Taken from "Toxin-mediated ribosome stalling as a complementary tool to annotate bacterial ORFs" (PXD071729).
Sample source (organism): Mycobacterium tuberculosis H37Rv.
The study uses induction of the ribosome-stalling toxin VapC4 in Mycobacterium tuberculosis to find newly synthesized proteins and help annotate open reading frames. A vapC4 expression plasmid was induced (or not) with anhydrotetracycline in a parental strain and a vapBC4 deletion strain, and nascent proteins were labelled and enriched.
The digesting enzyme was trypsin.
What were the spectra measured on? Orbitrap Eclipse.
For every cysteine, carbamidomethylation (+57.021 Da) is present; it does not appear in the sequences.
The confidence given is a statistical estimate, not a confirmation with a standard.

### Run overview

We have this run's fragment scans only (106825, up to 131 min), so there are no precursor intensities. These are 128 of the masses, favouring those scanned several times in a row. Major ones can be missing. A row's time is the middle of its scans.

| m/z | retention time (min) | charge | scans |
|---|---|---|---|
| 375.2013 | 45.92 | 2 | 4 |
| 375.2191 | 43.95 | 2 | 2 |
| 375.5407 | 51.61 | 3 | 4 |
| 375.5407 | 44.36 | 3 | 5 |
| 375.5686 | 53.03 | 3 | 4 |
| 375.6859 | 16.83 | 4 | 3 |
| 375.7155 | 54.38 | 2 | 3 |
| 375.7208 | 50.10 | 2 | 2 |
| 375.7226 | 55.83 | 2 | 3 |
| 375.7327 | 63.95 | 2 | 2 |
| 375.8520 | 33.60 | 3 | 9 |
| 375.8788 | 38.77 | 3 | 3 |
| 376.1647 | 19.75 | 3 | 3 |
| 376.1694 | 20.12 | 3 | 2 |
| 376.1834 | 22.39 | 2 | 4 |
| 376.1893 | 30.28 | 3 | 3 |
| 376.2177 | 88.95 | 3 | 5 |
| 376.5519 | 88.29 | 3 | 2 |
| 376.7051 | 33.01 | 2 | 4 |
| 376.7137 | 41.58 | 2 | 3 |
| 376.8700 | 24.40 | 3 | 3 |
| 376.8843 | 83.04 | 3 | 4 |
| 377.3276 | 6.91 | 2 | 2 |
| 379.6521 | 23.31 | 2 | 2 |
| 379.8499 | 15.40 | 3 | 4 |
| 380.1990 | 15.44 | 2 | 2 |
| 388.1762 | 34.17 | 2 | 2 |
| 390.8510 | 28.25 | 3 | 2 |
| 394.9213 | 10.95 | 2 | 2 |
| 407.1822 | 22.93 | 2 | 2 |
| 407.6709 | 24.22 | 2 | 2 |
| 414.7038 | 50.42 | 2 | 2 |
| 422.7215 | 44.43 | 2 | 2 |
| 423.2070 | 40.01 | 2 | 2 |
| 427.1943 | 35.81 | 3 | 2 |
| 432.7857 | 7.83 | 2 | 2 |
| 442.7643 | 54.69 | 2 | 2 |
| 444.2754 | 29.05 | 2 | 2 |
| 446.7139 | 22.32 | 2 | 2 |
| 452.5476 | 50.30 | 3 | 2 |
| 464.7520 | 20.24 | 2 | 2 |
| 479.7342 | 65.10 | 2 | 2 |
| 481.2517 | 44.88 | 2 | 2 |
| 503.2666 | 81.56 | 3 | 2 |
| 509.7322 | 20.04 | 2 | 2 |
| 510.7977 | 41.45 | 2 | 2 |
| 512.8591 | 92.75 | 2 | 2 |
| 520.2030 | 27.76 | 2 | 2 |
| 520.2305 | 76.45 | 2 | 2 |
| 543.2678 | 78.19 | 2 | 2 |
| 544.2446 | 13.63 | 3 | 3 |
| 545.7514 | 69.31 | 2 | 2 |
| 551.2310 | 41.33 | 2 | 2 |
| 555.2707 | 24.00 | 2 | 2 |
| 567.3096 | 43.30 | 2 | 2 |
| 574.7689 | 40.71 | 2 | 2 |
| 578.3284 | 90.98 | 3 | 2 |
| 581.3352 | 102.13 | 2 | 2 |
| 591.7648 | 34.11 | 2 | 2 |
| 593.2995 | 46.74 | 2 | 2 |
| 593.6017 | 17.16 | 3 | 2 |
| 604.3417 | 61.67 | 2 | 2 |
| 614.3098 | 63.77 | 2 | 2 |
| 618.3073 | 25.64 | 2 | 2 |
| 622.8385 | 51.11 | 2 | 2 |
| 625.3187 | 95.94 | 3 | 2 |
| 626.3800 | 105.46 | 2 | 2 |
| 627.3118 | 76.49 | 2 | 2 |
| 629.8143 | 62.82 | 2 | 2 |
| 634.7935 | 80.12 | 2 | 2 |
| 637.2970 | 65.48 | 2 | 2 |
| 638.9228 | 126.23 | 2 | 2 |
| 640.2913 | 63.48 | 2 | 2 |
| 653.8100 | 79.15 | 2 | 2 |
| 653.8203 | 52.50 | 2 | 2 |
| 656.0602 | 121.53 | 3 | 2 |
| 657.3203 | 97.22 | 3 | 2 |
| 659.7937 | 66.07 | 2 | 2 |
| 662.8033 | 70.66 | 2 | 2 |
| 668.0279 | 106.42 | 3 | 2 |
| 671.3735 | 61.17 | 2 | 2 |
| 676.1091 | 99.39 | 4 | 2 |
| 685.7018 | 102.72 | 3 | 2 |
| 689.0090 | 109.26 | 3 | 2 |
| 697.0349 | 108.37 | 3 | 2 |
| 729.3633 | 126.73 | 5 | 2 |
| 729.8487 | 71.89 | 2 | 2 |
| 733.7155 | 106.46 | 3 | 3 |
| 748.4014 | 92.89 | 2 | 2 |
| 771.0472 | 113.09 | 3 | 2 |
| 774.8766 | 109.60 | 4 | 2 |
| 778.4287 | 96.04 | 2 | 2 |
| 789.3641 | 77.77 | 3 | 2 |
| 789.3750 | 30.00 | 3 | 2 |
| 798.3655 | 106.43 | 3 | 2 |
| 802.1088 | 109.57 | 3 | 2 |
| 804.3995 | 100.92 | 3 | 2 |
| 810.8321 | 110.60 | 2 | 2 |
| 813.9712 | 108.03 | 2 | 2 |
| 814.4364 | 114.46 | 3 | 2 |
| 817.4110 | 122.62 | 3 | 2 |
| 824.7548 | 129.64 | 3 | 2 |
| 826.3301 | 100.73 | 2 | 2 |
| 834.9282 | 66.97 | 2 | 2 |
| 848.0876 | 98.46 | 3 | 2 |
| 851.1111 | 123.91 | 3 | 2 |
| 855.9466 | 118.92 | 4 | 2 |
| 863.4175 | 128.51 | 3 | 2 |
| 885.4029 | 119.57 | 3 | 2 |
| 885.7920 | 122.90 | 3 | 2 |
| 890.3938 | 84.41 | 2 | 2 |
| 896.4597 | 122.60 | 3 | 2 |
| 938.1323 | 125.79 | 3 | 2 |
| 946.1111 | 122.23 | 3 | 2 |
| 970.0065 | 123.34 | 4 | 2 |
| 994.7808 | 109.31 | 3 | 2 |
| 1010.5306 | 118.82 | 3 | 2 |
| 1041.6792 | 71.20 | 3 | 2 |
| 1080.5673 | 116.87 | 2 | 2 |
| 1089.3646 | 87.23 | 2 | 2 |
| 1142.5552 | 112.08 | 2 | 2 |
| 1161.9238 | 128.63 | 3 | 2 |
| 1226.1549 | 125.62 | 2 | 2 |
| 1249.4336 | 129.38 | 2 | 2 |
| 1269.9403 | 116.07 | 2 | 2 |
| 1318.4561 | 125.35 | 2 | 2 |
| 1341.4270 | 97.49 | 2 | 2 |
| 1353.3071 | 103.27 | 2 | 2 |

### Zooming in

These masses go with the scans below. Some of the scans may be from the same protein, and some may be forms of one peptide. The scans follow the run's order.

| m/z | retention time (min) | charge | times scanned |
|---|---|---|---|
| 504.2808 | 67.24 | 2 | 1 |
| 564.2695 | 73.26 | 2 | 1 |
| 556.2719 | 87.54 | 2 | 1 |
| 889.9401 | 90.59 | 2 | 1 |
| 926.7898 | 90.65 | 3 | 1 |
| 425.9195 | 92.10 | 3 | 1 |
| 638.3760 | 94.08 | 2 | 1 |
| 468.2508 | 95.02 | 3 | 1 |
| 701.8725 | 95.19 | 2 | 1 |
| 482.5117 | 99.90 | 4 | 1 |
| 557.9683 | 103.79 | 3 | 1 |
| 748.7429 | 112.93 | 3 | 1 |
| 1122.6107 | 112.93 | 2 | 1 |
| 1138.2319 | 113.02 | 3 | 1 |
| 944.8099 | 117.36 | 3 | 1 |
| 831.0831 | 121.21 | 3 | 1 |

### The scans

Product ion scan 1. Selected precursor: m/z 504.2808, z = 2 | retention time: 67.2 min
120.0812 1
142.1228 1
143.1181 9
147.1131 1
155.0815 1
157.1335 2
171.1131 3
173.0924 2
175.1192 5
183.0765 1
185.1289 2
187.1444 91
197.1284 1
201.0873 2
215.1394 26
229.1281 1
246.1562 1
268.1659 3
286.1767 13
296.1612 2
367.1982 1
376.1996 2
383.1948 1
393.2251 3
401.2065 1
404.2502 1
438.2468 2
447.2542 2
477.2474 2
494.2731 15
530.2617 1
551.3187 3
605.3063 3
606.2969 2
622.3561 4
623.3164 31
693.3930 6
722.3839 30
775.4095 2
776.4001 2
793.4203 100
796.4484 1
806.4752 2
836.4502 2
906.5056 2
Assignments: 120.0812 (immonium F), 143.1181 (internal AV-CO), 157.1335 (internal LA-CO), 171.1131 (internal AV), 175.1192 (y1), 185.1289 (internal LA), 187.1444 (a2), 197.1284 (b2-H2O), 215.1394 (b2), 229.1281 (y2-NH3), 246.1562 (y2), 268.1659 (b3-H2O), 286.1767 (b3), 376.1996 (y3-NH3), 393.2251 (y3), 401.2065 (internal AVET), 477.2474 (y4-NH3), 494.2731 (y4), 605.3063 (y5-H2O), 623.3164 (y5), 722.3839 (y6), 775.4095 (y7-H2O), 776.4001 (y7-NH3), 793.4203 (y7), 906.5056 (y8)
Likeliest peptide: TLAVETFAR, 99%
Protein: Chaperone MoxR1 (moxR1, Q79FN7)

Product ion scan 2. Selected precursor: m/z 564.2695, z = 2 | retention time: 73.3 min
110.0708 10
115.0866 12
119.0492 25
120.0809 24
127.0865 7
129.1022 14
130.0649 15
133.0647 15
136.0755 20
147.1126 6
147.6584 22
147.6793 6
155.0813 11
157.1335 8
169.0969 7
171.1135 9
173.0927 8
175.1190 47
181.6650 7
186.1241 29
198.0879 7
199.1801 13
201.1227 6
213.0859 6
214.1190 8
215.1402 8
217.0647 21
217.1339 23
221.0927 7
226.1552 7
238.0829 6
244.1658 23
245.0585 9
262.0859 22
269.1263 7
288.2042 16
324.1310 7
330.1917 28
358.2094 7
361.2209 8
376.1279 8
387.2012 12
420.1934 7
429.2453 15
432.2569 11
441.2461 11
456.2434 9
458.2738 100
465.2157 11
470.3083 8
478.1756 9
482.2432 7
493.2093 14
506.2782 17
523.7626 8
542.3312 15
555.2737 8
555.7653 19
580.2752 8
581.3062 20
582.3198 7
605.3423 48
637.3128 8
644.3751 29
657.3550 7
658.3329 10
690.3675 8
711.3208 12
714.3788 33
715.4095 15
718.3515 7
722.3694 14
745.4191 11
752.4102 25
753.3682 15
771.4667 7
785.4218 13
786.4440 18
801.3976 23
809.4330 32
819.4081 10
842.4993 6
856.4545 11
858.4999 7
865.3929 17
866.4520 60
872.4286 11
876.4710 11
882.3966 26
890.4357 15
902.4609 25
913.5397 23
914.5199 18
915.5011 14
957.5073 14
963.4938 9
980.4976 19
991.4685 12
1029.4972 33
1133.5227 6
Assignments: 120.0809 (immonium F), 175.1190 (y1), 198.0879 (b2-CH4SO), 245.0585 (b2-NH3), 262.0859 (b2), 361.2209 (y3), 376.1279 (b4), 441.2461 (y4-NH3), 458.2738 (y4), 482.2432 (y9-NH3++), 605.3423 (y5), 752.4102 (y6), 809.4330 (y7), 866.4520 (y8), 980.4976 (y9)
Likeliest peptide: M[+15.9949]NGGFFPSVR, 99%
Protein: Aspartate carbamoyltransferase catalytic subunit (pyrB, P9WIT7)
Probably co-isolated: EAVDAHLTAAGDLANPK [z=3] - 147.1126 (y1), 244.1658 (y2), 358.2094 (y3), 429.2453 (y4), 542.3312 (y5), 657.3550 (y6), 714.3788 (y7), 785.4218 (y8), 856.4545 (y9), 957.5073 (y10)

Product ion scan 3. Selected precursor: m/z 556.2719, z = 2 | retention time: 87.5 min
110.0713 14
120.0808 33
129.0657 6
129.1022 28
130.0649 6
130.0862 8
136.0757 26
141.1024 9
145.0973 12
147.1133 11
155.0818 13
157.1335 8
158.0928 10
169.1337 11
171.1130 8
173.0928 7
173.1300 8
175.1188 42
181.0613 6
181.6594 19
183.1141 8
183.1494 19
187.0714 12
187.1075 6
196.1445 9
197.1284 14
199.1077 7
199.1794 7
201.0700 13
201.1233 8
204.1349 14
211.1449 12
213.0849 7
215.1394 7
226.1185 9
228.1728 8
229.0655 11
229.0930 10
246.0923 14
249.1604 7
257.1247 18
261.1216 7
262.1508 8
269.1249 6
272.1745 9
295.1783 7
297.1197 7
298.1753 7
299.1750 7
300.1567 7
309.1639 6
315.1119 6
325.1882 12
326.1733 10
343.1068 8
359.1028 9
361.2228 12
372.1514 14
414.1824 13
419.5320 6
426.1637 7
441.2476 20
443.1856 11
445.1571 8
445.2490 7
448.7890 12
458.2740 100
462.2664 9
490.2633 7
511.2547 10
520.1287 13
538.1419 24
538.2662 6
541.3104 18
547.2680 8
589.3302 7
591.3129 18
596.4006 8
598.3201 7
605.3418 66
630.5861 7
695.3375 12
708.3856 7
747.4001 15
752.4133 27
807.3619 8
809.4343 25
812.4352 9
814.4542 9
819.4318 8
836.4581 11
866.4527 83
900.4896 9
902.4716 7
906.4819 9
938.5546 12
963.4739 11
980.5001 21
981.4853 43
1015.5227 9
Relative to scan 2, the neutral mass is about 16.00 Da lighter. Recurring here: scan 2's y1, y3, y4, y5, y6, y7, y8 and y9. Shifted by that mass: that scan's b2 to 246.0923.
Assignments: 120.0808 (immonium F), 158.0928 (y1-NH3), 175.1188 (y1), 229.0655 (b2-NH3), 229.0930 (internal NGG), 246.0923 (b2), 343.1068 (b4-NH3), 361.2228 (y3), 441.2476 (y4-NH3), 458.2740 (y4), 547.2680 (p-H2O++), 605.3418 (y5), 752.4133 (y6), 809.4343 (y7), 866.4527 (y8), 963.4739 (y9-NH3), 980.5001 (y9)
Likeliest peptide: MNGGFFPSVR, 99%
Protein: Aspartate carbamoyltransferase catalytic subunit (pyrB, P9WIT7)

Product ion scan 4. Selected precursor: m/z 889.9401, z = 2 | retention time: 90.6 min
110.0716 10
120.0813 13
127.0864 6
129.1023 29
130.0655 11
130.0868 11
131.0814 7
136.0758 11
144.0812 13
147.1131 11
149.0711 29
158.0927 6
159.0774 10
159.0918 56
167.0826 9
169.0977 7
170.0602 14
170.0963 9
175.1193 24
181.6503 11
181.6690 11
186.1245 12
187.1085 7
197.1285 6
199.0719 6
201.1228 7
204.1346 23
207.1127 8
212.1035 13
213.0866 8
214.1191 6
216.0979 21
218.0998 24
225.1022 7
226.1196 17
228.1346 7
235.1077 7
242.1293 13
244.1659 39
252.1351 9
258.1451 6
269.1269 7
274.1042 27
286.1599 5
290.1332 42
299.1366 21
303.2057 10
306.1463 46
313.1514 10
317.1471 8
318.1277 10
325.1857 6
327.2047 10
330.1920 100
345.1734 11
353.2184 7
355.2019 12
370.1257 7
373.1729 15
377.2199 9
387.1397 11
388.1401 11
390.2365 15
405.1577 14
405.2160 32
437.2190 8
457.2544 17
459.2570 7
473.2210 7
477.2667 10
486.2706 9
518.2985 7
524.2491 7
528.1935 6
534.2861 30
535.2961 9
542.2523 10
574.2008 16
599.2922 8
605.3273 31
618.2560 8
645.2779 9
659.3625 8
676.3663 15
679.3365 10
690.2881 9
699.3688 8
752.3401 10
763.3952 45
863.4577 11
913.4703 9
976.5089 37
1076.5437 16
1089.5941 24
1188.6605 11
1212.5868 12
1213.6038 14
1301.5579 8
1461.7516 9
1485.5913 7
Assignments: 129.1023 (y1-H2O), 130.0868 (y1-NH3), 147.1131 (y1), 159.0918 (immonium W), 186.1245 (y2-H2O), 187.1085 (y2-NH3), 204.1346 (y2), 216.0979 (internal AGS), 258.1451 (internal VSA), 274.1042 (internal SAD), 290.1332 (a2), 303.2057 (y3), 318.1277 (b2), 327.2047 (internal VIN), 373.1729 (internal SADV), 390.2365 (y4), 405.1577 (b3), 459.2570 (y5-H2O), 477.2667 (y5), 534.2861 (y6), 605.3273 (y7), 676.3663 (y8), 690.2881 (b6), 763.3952 (y9), 976.5089 (y11), 1089.5941 (y12), 1188.6605 (y13), 1461.7516 (y16)
Likeliest peptide: WMSADVINVSAAGSSVGK, 99%
Protein: Aspartate carbamoyltransferase catalytic subunit (pyrB, P9WIT7)

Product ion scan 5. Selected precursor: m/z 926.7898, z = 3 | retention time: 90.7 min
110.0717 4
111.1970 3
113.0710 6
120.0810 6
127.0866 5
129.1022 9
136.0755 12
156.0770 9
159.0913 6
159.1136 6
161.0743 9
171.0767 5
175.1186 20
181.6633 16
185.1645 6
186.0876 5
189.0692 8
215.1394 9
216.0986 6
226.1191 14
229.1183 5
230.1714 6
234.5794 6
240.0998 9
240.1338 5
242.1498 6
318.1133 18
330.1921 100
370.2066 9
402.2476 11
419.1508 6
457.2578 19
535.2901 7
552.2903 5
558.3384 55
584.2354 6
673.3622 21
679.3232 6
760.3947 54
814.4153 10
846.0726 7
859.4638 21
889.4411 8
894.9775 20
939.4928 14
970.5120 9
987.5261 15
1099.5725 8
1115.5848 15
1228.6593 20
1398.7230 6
Assignments: 161.0743 (a2), 175.1186 (y1), 189.0692 (b2), 215.1394 (internal IT), 216.0986 (internal SQ), 242.1498 (internal LQ), 318.1133 (b3), 370.2066 (internal LQQ), 402.2476 (y3), 558.3384 (y5), 673.3622 (y6), 760.3947 (y7), 859.4638 (y8), 970.5120 (y9-NH3), 987.5261 (y9), 1115.5848 (y10), 1228.6593 (y11)
Likeliest peptide: GMEITSSVADSSQSAVLQQVSN[+0.9840]GVQVR, 90%
Protein: Aspartate carbamoyltransferase catalytic subunit (pyrB, P9WIT7)

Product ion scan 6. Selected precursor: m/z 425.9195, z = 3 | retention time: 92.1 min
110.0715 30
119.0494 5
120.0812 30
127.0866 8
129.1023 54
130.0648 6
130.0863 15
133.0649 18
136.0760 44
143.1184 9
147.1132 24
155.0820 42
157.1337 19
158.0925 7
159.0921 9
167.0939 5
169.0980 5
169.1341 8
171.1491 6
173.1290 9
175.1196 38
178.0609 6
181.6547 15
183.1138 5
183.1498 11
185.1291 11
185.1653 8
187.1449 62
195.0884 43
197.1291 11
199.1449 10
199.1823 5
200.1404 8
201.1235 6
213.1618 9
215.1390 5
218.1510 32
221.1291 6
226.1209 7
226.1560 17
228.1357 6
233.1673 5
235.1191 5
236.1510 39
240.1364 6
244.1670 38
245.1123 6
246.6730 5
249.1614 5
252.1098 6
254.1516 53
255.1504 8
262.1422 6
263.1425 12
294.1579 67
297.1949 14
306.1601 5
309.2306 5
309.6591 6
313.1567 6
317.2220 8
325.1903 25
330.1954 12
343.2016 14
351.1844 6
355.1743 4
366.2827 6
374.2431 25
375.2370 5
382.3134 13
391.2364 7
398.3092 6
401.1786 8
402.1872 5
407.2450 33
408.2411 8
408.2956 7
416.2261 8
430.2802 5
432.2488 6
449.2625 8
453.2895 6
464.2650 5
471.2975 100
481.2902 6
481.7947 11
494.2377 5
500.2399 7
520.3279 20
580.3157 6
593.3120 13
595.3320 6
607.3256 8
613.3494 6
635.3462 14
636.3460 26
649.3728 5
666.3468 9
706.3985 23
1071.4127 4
Assignments: 110.0715 (immonium H), 129.1023 (y1-H2O), 130.0863 (y1-NH3), 147.1132 (y1), 167.0939 (a2), 195.0884 (b2), 200.1404 (y2-H2O), 201.1235 (y2-NH3), 218.1510 (y2), 228.1357 (internal GVA), 236.1510 (y5++), 254.1516 (internal GVP), 294.1579 (b3), 317.2220 (y3), 325.1903 (b6++), 374.2431 (y4), 407.2450 (b4), 471.2975 (y5), 520.3279 (b5), 649.3728 (b6), 706.3985 (b7)
Likeliest peptide: GHVLLEGVPGVAK, 99%
Protein: Chaperone MoxR1 (moxR1, Q79FN7)

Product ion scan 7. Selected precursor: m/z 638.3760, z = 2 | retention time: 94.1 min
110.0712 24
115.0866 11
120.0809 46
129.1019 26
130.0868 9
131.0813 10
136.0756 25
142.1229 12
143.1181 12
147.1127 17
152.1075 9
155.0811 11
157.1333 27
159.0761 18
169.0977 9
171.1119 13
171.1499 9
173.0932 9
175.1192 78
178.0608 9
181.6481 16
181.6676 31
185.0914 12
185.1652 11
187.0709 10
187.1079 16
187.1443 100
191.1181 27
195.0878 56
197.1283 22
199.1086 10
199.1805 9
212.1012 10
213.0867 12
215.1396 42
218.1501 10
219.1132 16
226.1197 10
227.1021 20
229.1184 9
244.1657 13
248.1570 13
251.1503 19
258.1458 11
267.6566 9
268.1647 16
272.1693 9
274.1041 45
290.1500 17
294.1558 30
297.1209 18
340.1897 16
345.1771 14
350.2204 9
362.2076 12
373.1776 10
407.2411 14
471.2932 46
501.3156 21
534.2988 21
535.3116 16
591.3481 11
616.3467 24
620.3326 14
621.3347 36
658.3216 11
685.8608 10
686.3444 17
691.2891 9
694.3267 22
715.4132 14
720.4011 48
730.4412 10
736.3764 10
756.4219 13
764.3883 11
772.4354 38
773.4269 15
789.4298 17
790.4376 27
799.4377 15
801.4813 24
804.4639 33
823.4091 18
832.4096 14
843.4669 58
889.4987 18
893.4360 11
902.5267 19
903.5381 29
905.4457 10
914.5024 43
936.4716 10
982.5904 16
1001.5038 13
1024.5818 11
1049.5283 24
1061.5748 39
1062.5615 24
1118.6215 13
The same neutral mass as scan 6, at another charge, but 2 min later. Recurring here: that scan's b2, b3, b4, y1, y2 and y5.
Assignments: 110.0712 (immonium H), 129.1019 (y1-H2O), 130.0868 (y1-NH3), 147.1127 (y1), 195.0878 (b2), 218.1501 (y2), 294.1558 (b3), 407.2411 (b4), 471.2932 (y5), 756.4219 (y8), 982.5904 (y10)
Likeliest peptide: GHVLLEGVPGVAK, 90%
Protein: Chaperone MoxR1 (moxR1, Q79FN7)
Probably co-isolated: TLFAAGVDAAALR [z=2] - 175.1192 (y1), 215.1396 (b2), 362.2076 (b3), 501.3156 (y5), 715.4132 (y7), 772.4354 (y8), 843.4669 (y9), 914.5024 (y10), 1061.5748 (y11)

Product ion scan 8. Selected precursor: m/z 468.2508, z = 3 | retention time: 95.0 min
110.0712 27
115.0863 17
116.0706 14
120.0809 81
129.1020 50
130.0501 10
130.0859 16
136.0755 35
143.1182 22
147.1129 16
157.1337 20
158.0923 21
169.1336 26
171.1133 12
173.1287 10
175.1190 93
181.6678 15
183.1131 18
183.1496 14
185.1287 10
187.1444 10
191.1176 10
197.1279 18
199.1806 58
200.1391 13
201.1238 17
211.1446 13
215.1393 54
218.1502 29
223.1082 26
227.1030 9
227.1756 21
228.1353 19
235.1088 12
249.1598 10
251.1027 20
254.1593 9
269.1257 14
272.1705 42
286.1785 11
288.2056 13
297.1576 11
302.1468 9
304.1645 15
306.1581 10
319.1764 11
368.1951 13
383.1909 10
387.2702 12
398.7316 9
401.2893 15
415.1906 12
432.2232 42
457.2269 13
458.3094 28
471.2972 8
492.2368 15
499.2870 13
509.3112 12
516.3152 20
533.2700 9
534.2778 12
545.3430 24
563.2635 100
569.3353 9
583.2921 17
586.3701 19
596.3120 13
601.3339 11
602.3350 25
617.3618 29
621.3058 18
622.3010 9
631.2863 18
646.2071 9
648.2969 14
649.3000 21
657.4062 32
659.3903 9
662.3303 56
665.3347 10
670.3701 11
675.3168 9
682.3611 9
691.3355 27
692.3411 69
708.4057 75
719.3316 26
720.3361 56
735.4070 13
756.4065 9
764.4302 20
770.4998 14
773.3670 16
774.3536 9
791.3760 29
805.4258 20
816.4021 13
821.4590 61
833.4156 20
Assignments: 158.0923 (y1-NH3), 175.1190 (y1), 200.1391 (a2), 228.1353 (b2), 297.1576 (b3-H2O), 304.1645 (y2), 368.1951 (b4-H2O), 415.1906 (y3-NH3), 432.2232 (y3), 471.2972 (a5), 499.2870 (b5), 563.2635 (y4), 662.3303 (y5), 773.3670 (y6-H2O), 774.3536 (y6-NH3), 791.3760 (y6)
Likeliest peptide: VQSALLEVMQER, 99%
Protein: Chaperone MoxR1 (moxR1, Q79FN7)

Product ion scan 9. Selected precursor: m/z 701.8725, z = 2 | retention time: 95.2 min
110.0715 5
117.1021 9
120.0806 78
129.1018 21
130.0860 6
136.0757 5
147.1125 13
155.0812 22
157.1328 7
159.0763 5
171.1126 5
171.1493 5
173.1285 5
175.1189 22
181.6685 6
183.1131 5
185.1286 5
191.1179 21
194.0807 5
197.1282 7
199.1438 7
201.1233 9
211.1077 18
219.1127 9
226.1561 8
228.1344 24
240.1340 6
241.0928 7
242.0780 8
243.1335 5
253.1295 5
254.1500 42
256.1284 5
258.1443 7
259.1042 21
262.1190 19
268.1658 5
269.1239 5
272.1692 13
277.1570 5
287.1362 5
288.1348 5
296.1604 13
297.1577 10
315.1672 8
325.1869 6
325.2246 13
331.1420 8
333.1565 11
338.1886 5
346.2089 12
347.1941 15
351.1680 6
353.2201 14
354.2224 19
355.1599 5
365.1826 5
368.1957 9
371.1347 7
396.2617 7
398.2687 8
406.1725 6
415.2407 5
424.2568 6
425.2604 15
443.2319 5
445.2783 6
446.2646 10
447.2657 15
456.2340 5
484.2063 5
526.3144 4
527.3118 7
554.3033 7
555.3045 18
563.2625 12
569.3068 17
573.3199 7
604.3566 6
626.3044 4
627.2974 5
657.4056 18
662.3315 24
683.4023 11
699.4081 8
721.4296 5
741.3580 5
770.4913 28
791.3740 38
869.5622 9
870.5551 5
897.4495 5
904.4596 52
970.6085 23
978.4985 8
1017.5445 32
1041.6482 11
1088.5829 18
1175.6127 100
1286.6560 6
Same neutral mass as scan 8, at another charge and at about the same time. Recurring here: that scan's b2, y1, y4, y5 and y6.
Assignments: 175.1189 (y1), 211.1077 (b2-NH3), 228.1344 (b2), 287.1362 (y2-NH3), 297.1577 (b3-H2O), 315.1672 (b3), 368.1957 (b4-H2O), 563.2625 (y4), 662.3315 (y5), 791.3740 (y6), 904.4596 (y7), 1017.5445 (y8), 1088.5829 (y9), 1175.6127 (y10), 1286.6560 (y11-NH3)
Likeliest peptide: VQSALLEVMQER, 99%
Protein: Chaperone MoxR1 (moxR1, Q79FN7)

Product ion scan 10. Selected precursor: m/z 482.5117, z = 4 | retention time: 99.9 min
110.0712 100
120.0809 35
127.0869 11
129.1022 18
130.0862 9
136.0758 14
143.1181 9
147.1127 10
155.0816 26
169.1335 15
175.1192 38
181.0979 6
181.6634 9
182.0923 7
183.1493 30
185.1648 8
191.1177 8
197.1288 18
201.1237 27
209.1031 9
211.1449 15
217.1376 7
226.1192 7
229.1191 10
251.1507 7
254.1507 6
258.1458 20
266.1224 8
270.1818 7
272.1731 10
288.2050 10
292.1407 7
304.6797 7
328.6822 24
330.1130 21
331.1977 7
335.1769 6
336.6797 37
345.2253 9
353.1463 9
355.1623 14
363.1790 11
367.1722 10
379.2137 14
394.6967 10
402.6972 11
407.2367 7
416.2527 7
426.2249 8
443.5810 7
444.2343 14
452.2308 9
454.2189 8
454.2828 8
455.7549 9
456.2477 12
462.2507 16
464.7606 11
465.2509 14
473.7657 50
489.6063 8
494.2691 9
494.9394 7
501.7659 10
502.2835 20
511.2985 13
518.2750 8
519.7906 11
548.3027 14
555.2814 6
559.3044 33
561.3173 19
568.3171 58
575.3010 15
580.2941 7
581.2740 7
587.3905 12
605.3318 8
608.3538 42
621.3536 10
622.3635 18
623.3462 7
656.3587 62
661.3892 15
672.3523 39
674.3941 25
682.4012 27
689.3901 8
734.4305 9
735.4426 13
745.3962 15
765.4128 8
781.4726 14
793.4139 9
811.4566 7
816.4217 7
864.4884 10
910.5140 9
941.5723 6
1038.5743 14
Assignments: 110.0712 (immonium H), 175.1192 (y1), 182.0923 (b2-H2O), 270.1818 (internal AVV), 292.1407 (internal PGH), 328.6822 (y6++), 330.1130 (b3-NH3), 363.1790 (internal PGHA), 367.1722 (b7-H2O++), 402.6972 (b8-H2O++), 452.2308 (b9-H2O++), 462.2507 (internal PGHAV), 489.6063 (y14+++), 501.7659 (b10-H2O++), 502.2835 (y4), 559.3044 (y5), 561.3173 (internal PGHAVV), 656.3587 (y6), 793.4139 (y7)
Likeliest peptide: QAM[+15.9949]LPGHAVVLHPGPMVR isolated at M+1, 60% or QAMLPGHAVVLHPGPM[+15.9949]VR isolated at M+1, 20%
Protein: Aspartate carbamoyltransferase catalytic subunit (pyrB, P9WIT7), if the peptide is right

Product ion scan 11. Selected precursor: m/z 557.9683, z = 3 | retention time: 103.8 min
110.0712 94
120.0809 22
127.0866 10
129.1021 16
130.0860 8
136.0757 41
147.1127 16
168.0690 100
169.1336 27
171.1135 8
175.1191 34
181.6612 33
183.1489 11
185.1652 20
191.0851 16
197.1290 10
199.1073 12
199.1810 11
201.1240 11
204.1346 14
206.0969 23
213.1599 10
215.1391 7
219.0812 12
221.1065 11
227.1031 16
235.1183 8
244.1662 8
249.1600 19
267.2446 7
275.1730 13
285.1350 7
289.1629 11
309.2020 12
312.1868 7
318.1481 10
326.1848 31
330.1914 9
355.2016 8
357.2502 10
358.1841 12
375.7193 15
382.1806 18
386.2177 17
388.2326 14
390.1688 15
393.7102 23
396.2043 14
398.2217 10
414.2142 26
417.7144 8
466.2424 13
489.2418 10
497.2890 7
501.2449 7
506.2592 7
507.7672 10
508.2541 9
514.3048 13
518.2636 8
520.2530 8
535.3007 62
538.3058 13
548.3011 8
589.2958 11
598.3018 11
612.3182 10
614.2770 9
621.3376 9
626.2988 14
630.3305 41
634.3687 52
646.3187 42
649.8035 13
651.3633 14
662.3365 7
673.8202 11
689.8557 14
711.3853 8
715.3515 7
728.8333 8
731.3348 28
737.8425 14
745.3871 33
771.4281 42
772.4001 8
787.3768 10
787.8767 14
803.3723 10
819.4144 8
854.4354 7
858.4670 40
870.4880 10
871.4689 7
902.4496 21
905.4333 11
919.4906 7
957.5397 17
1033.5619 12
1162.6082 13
Assignments: 110.0712 (immonium H), 120.0809 (immonium F), 129.1021 (y1-H2O), 130.0860 (y1-NH3), 147.1127 (y1), 191.0851 (a2), 204.1346 (y2), 219.0812 (b2), 275.1730 (y3), 318.1481 (b3), 358.1841 (b6++), 398.2217 (internal LFH), 497.2890 (internal VLFH), 514.3048 (b5-CH4SO), 518.2636 (y5), 589.2958 (y6), 621.3376 (y12++), 646.3187 (y7), 651.3633 (b6-CH4SO), 715.3515 (b6), 745.3871 (y8), 858.4670 (y9), 957.5397 (y10)
Likeliest peptide: M[+15.9949]AVLFHVLVGAQDAGK, 99%
Protein: Aspartate carbamoyltransferase catalytic subunit (pyrB, P9WIT7)
Probably co-isolated: YIHPEYVHVFVGGR [z=3] - 175.1191 (y1), 289.1629 (y3), 388.2326 (y4), 414.2142 (b3), 535.3007 (y5), 634.3687 (y6), 771.4281 (y7), 803.3723 (b6), 902.4496 (b7), 1033.5619 (y9), 1162.6082 (y10)

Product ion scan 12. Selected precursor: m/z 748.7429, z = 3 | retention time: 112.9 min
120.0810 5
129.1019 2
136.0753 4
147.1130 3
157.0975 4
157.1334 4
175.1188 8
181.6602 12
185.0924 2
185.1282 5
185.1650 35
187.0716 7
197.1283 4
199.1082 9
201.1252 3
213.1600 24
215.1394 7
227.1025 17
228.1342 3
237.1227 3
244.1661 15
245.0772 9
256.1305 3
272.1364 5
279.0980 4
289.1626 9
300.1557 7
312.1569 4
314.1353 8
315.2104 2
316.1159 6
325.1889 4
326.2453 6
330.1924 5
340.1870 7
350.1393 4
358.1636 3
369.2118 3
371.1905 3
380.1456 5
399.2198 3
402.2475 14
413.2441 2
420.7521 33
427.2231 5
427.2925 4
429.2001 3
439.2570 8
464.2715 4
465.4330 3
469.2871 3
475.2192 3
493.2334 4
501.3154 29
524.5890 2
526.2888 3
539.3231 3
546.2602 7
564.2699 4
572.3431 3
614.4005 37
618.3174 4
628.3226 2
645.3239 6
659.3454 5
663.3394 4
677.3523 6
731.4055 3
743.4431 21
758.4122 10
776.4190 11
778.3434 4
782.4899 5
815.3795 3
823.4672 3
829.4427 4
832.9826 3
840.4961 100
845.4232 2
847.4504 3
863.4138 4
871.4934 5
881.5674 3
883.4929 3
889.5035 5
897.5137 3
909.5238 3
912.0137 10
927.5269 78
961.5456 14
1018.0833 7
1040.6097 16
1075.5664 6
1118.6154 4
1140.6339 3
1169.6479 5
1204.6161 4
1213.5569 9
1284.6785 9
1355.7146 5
Assignments: 136.0753 (immonium Y), 157.0975 (internal SP-CO), 157.1334 (internal AL-CO), 175.1188 (y1), 185.0924 (internal SP), 185.1282 (internal AL), 185.1650 (a2), 187.0716 (internal DA), 197.1283 (internal LT-H2O), 199.1082 (internal PE-CO), 201.1252 (internal IS), 213.1600 (b2), 215.1394 (internal LT), 227.1025 (internal PE), 228.1342 (internal IN), 245.0772 (internal DE), 272.1364 (y2-NH3), 279.0980 (internal YD), 289.1626 (y2), 300.1557 (internal DAL), 314.1353 (internal SPE), 316.1159 (internal ADE), 326.2453 (b3), 340.1870 (internal PEI), 358.1636 (internal DEI), 371.1905 (internal DALA), 380.1456 (internal TYD), 402.2475 (y3), 420.7521 (y7++), 427.2231 (internal EISP), 427.2925 (b4), 429.2001 (internal LADE), 439.2570 (internal PEIV), 464.2715 (y8++), 493.2334 (internal LTYD), 501.3154 (y4), 572.3431 (b5-H2O), 614.4005 (y5), 743.4431 (y6), 758.4122 (b7-H2O), 776.4190 (b7), 823.4672 (y7-NH3), 840.4961 (y7), 871.4934 (b8-H2O), 889.5035 (b8), 909.5238 (y8-H2O), 927.5269 (y8), 1040.6097 (y9), 1075.5664 (b10), 1169.6479 (y10), 1204.6161 (b11), 1284.6785 (y11), 1355.7146 (y12)
Likeliest peptide: LVLTYDALADEISPEIVINR, 99%
Protein: Chaperone MoxR1 (moxR1, Q79FN7)

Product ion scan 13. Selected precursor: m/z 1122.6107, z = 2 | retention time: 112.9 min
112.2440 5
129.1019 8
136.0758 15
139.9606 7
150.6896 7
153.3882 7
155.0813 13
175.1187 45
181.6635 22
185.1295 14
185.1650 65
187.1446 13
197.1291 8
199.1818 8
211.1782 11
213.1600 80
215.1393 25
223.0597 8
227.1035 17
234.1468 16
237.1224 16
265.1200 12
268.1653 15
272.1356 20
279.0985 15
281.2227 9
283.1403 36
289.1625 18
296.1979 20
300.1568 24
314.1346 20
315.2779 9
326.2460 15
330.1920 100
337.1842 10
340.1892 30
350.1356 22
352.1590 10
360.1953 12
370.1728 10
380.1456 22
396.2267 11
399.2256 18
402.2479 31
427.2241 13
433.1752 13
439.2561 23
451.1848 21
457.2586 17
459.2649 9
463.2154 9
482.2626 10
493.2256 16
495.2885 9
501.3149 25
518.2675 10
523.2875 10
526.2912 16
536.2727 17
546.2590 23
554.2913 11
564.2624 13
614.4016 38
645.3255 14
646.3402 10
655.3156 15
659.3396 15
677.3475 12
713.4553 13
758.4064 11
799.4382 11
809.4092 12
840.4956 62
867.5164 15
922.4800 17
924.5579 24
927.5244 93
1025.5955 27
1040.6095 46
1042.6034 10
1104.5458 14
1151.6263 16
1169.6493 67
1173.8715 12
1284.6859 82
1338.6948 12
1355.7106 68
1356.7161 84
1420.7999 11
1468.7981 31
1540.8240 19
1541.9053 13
Same neutral mass as scan 12, at another charge and at about the same time. Shared peaks include scan 12's y4, y5, y7, y8, y9, y10, y11 and y12.
Assignments: 136.0758 (immonium Y), 175.1187 (y1), 185.1295 (internal AL), 185.1650 (a2), 187.1446 (internal LT-CO), 197.1291 (internal LT-H2O), 213.1600 (b2), 215.1393 (internal LT), 227.1035 (internal PE), 237.1224 (internal TY-CO), 265.1200 (internal TY), 272.1356 (y2-NH3), 279.0985 (internal YD), 289.1625 (y2), 300.1568 (internal DAL), 314.1346 (internal SPE), 326.2460 (b3), 340.1892 (internal PEI), 350.1356 (internal YDA), 380.1456 (internal TYD), 402.2479 (y3), 439.2561 (internal PEIV), 451.1848 (internal TYDA), 501.3149 (y4), 614.4016 (y5), 758.4064 (b7-H2O), 840.4956 (y7), 927.5244 (y8), 1040.6095 (y9), 1151.6263 (y10-H2O), 1169.6493 (y10), 1284.6859 (y11), 1338.6948 (y12-NH3), 1355.7106 (y12), 1356.7161 (y12 iso1), 1468.7981 (y13)
Likeliest peptide: LVLTYDALADEISPEIVINR, 99%
Protein: Chaperone MoxR1 (moxR1, Q79FN7)

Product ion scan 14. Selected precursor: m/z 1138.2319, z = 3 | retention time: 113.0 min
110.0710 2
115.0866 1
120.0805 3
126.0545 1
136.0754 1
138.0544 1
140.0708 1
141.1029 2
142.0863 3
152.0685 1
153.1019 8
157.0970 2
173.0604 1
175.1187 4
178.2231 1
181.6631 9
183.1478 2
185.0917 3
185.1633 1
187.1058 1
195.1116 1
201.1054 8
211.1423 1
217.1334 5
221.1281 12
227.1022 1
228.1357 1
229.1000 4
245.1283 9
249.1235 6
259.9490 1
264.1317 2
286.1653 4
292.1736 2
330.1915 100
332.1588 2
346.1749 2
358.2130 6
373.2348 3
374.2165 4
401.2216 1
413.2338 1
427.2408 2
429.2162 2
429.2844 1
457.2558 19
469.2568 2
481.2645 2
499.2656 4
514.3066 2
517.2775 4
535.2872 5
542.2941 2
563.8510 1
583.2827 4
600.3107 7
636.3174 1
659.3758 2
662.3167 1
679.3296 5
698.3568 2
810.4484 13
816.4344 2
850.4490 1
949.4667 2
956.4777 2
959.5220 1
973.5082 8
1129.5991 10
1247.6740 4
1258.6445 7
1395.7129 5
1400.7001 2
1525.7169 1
Assignments: 110.0710 (immonium H), 120.0805 (immonium F), 136.0754 (immonium Y), 175.1187 (y1), 221.1281 (a2), 249.1235 (b2), 332.1588 (internal SPF), 346.1749 (b3), 358.2130 (internal PFL), 374.2165 (y3), 429.2162 (internal PSPF), 542.2941 (internal PSPFL), 583.2827 (y5-NH3), 600.3107 (y5), 698.3568 (y12++), 810.4484 (y7), 956.4777 (y8-NH3), 973.5082 (y8), 1129.5991 (y10), 1258.6445 (y11), 1395.7129 (y12)
Likeliest peptide: TFPMPSPFLVM[+15.9949]ATQNPIEHEGVYPLPEAQR, 55% or TFPM[+15.9949]PSPFLVMATQNPIEHEGVYPLPEAQR, 35%
Protein: Chaperone MoxR1 (moxR1, Q79FN7)

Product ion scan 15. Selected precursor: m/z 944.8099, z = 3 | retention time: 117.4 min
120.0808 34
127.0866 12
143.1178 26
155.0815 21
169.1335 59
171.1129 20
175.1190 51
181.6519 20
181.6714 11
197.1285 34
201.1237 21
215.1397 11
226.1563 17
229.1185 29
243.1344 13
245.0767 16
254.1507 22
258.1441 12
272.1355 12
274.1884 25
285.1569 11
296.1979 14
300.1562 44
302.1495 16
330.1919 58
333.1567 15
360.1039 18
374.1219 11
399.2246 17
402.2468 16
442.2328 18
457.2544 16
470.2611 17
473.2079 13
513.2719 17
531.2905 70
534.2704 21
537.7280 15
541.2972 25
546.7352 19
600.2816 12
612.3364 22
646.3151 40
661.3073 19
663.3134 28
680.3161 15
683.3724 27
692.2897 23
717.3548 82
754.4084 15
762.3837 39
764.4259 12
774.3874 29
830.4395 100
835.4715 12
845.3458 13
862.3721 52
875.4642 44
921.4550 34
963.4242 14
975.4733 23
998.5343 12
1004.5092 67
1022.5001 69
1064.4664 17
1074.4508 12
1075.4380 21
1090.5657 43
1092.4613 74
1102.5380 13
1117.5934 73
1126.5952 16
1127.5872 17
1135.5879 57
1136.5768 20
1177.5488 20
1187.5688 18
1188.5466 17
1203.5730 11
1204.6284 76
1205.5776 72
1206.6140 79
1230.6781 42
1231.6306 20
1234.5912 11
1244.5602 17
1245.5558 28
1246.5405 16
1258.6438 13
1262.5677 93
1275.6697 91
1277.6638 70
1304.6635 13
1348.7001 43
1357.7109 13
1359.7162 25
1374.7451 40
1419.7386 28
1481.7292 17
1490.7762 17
Assignments: 120.0808 (immonium F), 175.1190 (y1), 254.1507 (internal GPV), 272.1355 (y2-NH3), 285.1569 (internal VAN), 296.1979 (internal PVV), 333.1567 (internal ANF), 402.2468 (y3), 473.2079 (b8-H2O++), 531.2905 (y4), 537.7280 (b9-H2O++), 546.7352 (b9++), 600.2816 (b5), 646.3151 (y5), 680.3161 (b12++), 717.3548 (y6), 830.4395 (y7), 845.3458 (b7-NH3), 862.3721 (b7), 963.4242 (b8), 1064.4664 (a9), 1074.4508 (b9-H2O), 1075.4380 (b9-NH3), 1092.4613 (b9), 1204.6284 (y10), 1244.5602 (b11-H2O), 1245.5558 (b11-NH3), 1258.6438 (y11-NH3), 1262.5677 (b11), 1275.6697 (y11), 1357.7109 (y12-NH3), 1374.7451 (y12)
Likeliest peptide: QGREEFDTELGPVVANFLLADEINR, 99%
Protein: Chaperone MoxR1 (moxR1, Q79FN7)
Probably co-isolated: DLAVAAAAAITFLNSGGGNR [z=2] - 229.1185 (b2), 300.1562 (b3), 399.2246 (b4), 470.2611 (b5), 541.2972 (b6), 612.3364 (b7), 661.3073 (y7), 683.3724 (b8), 754.4084 (b9), 774.3874 (y8), 921.4550 (y9), 1022.5001 (y10), 1135.5879 (y11), 1277.6638 (y13), 1348.7001 (y14), 1419.7386 (y15), 1490.7762 (y16)

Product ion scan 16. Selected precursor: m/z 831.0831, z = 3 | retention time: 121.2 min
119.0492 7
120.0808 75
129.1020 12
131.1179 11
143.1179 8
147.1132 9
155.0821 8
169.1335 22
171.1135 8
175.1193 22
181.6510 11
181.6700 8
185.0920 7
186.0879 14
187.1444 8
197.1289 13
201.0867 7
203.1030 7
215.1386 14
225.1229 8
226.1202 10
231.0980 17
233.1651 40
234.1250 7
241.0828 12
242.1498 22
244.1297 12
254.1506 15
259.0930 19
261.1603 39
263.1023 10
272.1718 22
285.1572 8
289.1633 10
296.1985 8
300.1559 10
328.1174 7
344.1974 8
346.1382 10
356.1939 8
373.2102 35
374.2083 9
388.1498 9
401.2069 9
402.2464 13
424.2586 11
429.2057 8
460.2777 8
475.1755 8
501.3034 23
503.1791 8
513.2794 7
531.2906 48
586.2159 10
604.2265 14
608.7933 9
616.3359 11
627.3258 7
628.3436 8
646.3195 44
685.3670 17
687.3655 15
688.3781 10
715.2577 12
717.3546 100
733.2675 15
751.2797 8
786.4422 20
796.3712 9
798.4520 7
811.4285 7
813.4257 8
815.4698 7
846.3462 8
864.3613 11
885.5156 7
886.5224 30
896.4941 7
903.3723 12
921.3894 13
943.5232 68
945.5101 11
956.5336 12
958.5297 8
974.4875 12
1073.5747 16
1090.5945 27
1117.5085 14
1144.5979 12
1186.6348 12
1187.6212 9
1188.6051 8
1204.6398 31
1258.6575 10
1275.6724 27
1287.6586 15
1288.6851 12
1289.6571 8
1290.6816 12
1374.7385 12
Relative to scan 15, the neutral mass is about 341.18 Da lighter. Recurring here: that scan's y1, y3, y4, y5, y6, y10, y11 and y12. Moved by the same mass: that scan's b9 to 751.2797 (b6 here), b11 to 921.3894 (b8 here).
Assignments: 120.0808 (immonium F), 143.1179 (internal LG-CO), 155.0821 (internal GP), 169.1335 (internal PV-CO), 171.1135 (internal LG), 175.1193 (y1), 186.0879 (internal AN), 197.1289 (internal PV), 231.0980 (a2), 233.1651 (internal FL-CO), 241.0828 (b2-H2O), 254.1506 (internal GPV), 259.0930 (b2), 261.1603 (internal FL), 263.1023 (internal FD), 285.1572 (internal VAN), 289.1633 (y2), 296.1985 (internal PVV), 300.1559 (internal ELG), 388.1498 (b3-H2O), 401.2069 (internal TELG), 402.2464 (y3), 503.1791 (b4-H2O), 513.2794 (y4-H2O), 531.2906 (y4), 604.2265 (b5-H2O), 628.3436 (internal PVVANF), 646.3195 (y5), 717.3546 (y6), 733.2675 (b6-H2O), 751.2797 (b6), 846.3462 (b7-H2O), 864.3613 (b7), 903.3723 (b8-H2O), 921.3894 (b8), 943.5232 (y8), 1073.5747 (y9-NH3), 1090.5945 (y9), 1117.5085 (b10), 1186.6348 (y10-H2O), 1204.6398 (y10), 1258.6575 (y11-NH3), 1275.6724 (y11), 1374.7385 (y12)
Likeliest peptide: EEFDTELGPVVANFLLADEINR, 99%
Protein: Chaperone MoxR1 (moxR1, Q79FN7)

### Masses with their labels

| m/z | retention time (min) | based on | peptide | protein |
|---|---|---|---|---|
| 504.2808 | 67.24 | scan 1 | TLAVETFAR | moxR1 |
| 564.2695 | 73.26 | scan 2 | M[+15.9949]NGGFFPSVR | pyrB |
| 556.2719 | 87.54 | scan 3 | MNGGFFPSVR | pyrB |
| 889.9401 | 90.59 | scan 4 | WMSADVINVSAAGSSVGK | pyrB |
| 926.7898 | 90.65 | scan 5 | GMEITSSVADSSQSAVLQQVSN[+0.9840]GVQVR | pyrB |
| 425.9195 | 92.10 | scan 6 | GHVLLEGVPGVAK | moxR1 |
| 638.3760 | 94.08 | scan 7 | GHVLLEGVPGVAK | moxR1 |
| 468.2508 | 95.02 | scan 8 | VQSALLEVMQER | moxR1 |
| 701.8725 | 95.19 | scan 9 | VQSALLEVMQER | moxR1 |
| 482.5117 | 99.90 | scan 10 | QAM[+15.9949]LPGHAVVLHPGPMVR isolated at M+1 (uncertain) | pyrB, if the peptide is right |
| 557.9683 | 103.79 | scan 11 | M[+15.9949]AVLFHVLVGAQDAGK | pyrB |
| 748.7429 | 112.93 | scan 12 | LVLTYDALADEISPEIVINR | moxR1 |
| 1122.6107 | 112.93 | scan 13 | LVLTYDALADEISPEIVINR | moxR1 |
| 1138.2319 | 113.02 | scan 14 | TFPMPSPFLVM[+15.9949]ATQNPIEHEGVYPLPEAQR (site uncertain) | moxR1 |
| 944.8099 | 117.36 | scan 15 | QGREEFDTELGPVVANFLLADEINR | moxR1 |
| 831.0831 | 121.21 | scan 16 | EEFDTELGPVVANFLLADEINR | moxR1 |

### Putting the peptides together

- Scans 1, 6, 7, 8, 9, 12, 13, 14, 15 and 16: 7 peptides of Chaperone MoxR1 (moxR1, Q79FN7). These scans cover residues 72-93, 121-145, 150-161, 169-198 and 325-344 of its 377 residues.
- Scans 2, 3, 4, 5 and 11: 4 peptides of Aspartate carbamoyltransferase catalytic subunit (pyrB, P9WIT7). These scans cover residues 68-85, 233-242 and 273-315 of its 319 residues. Scan 10 may belong here too.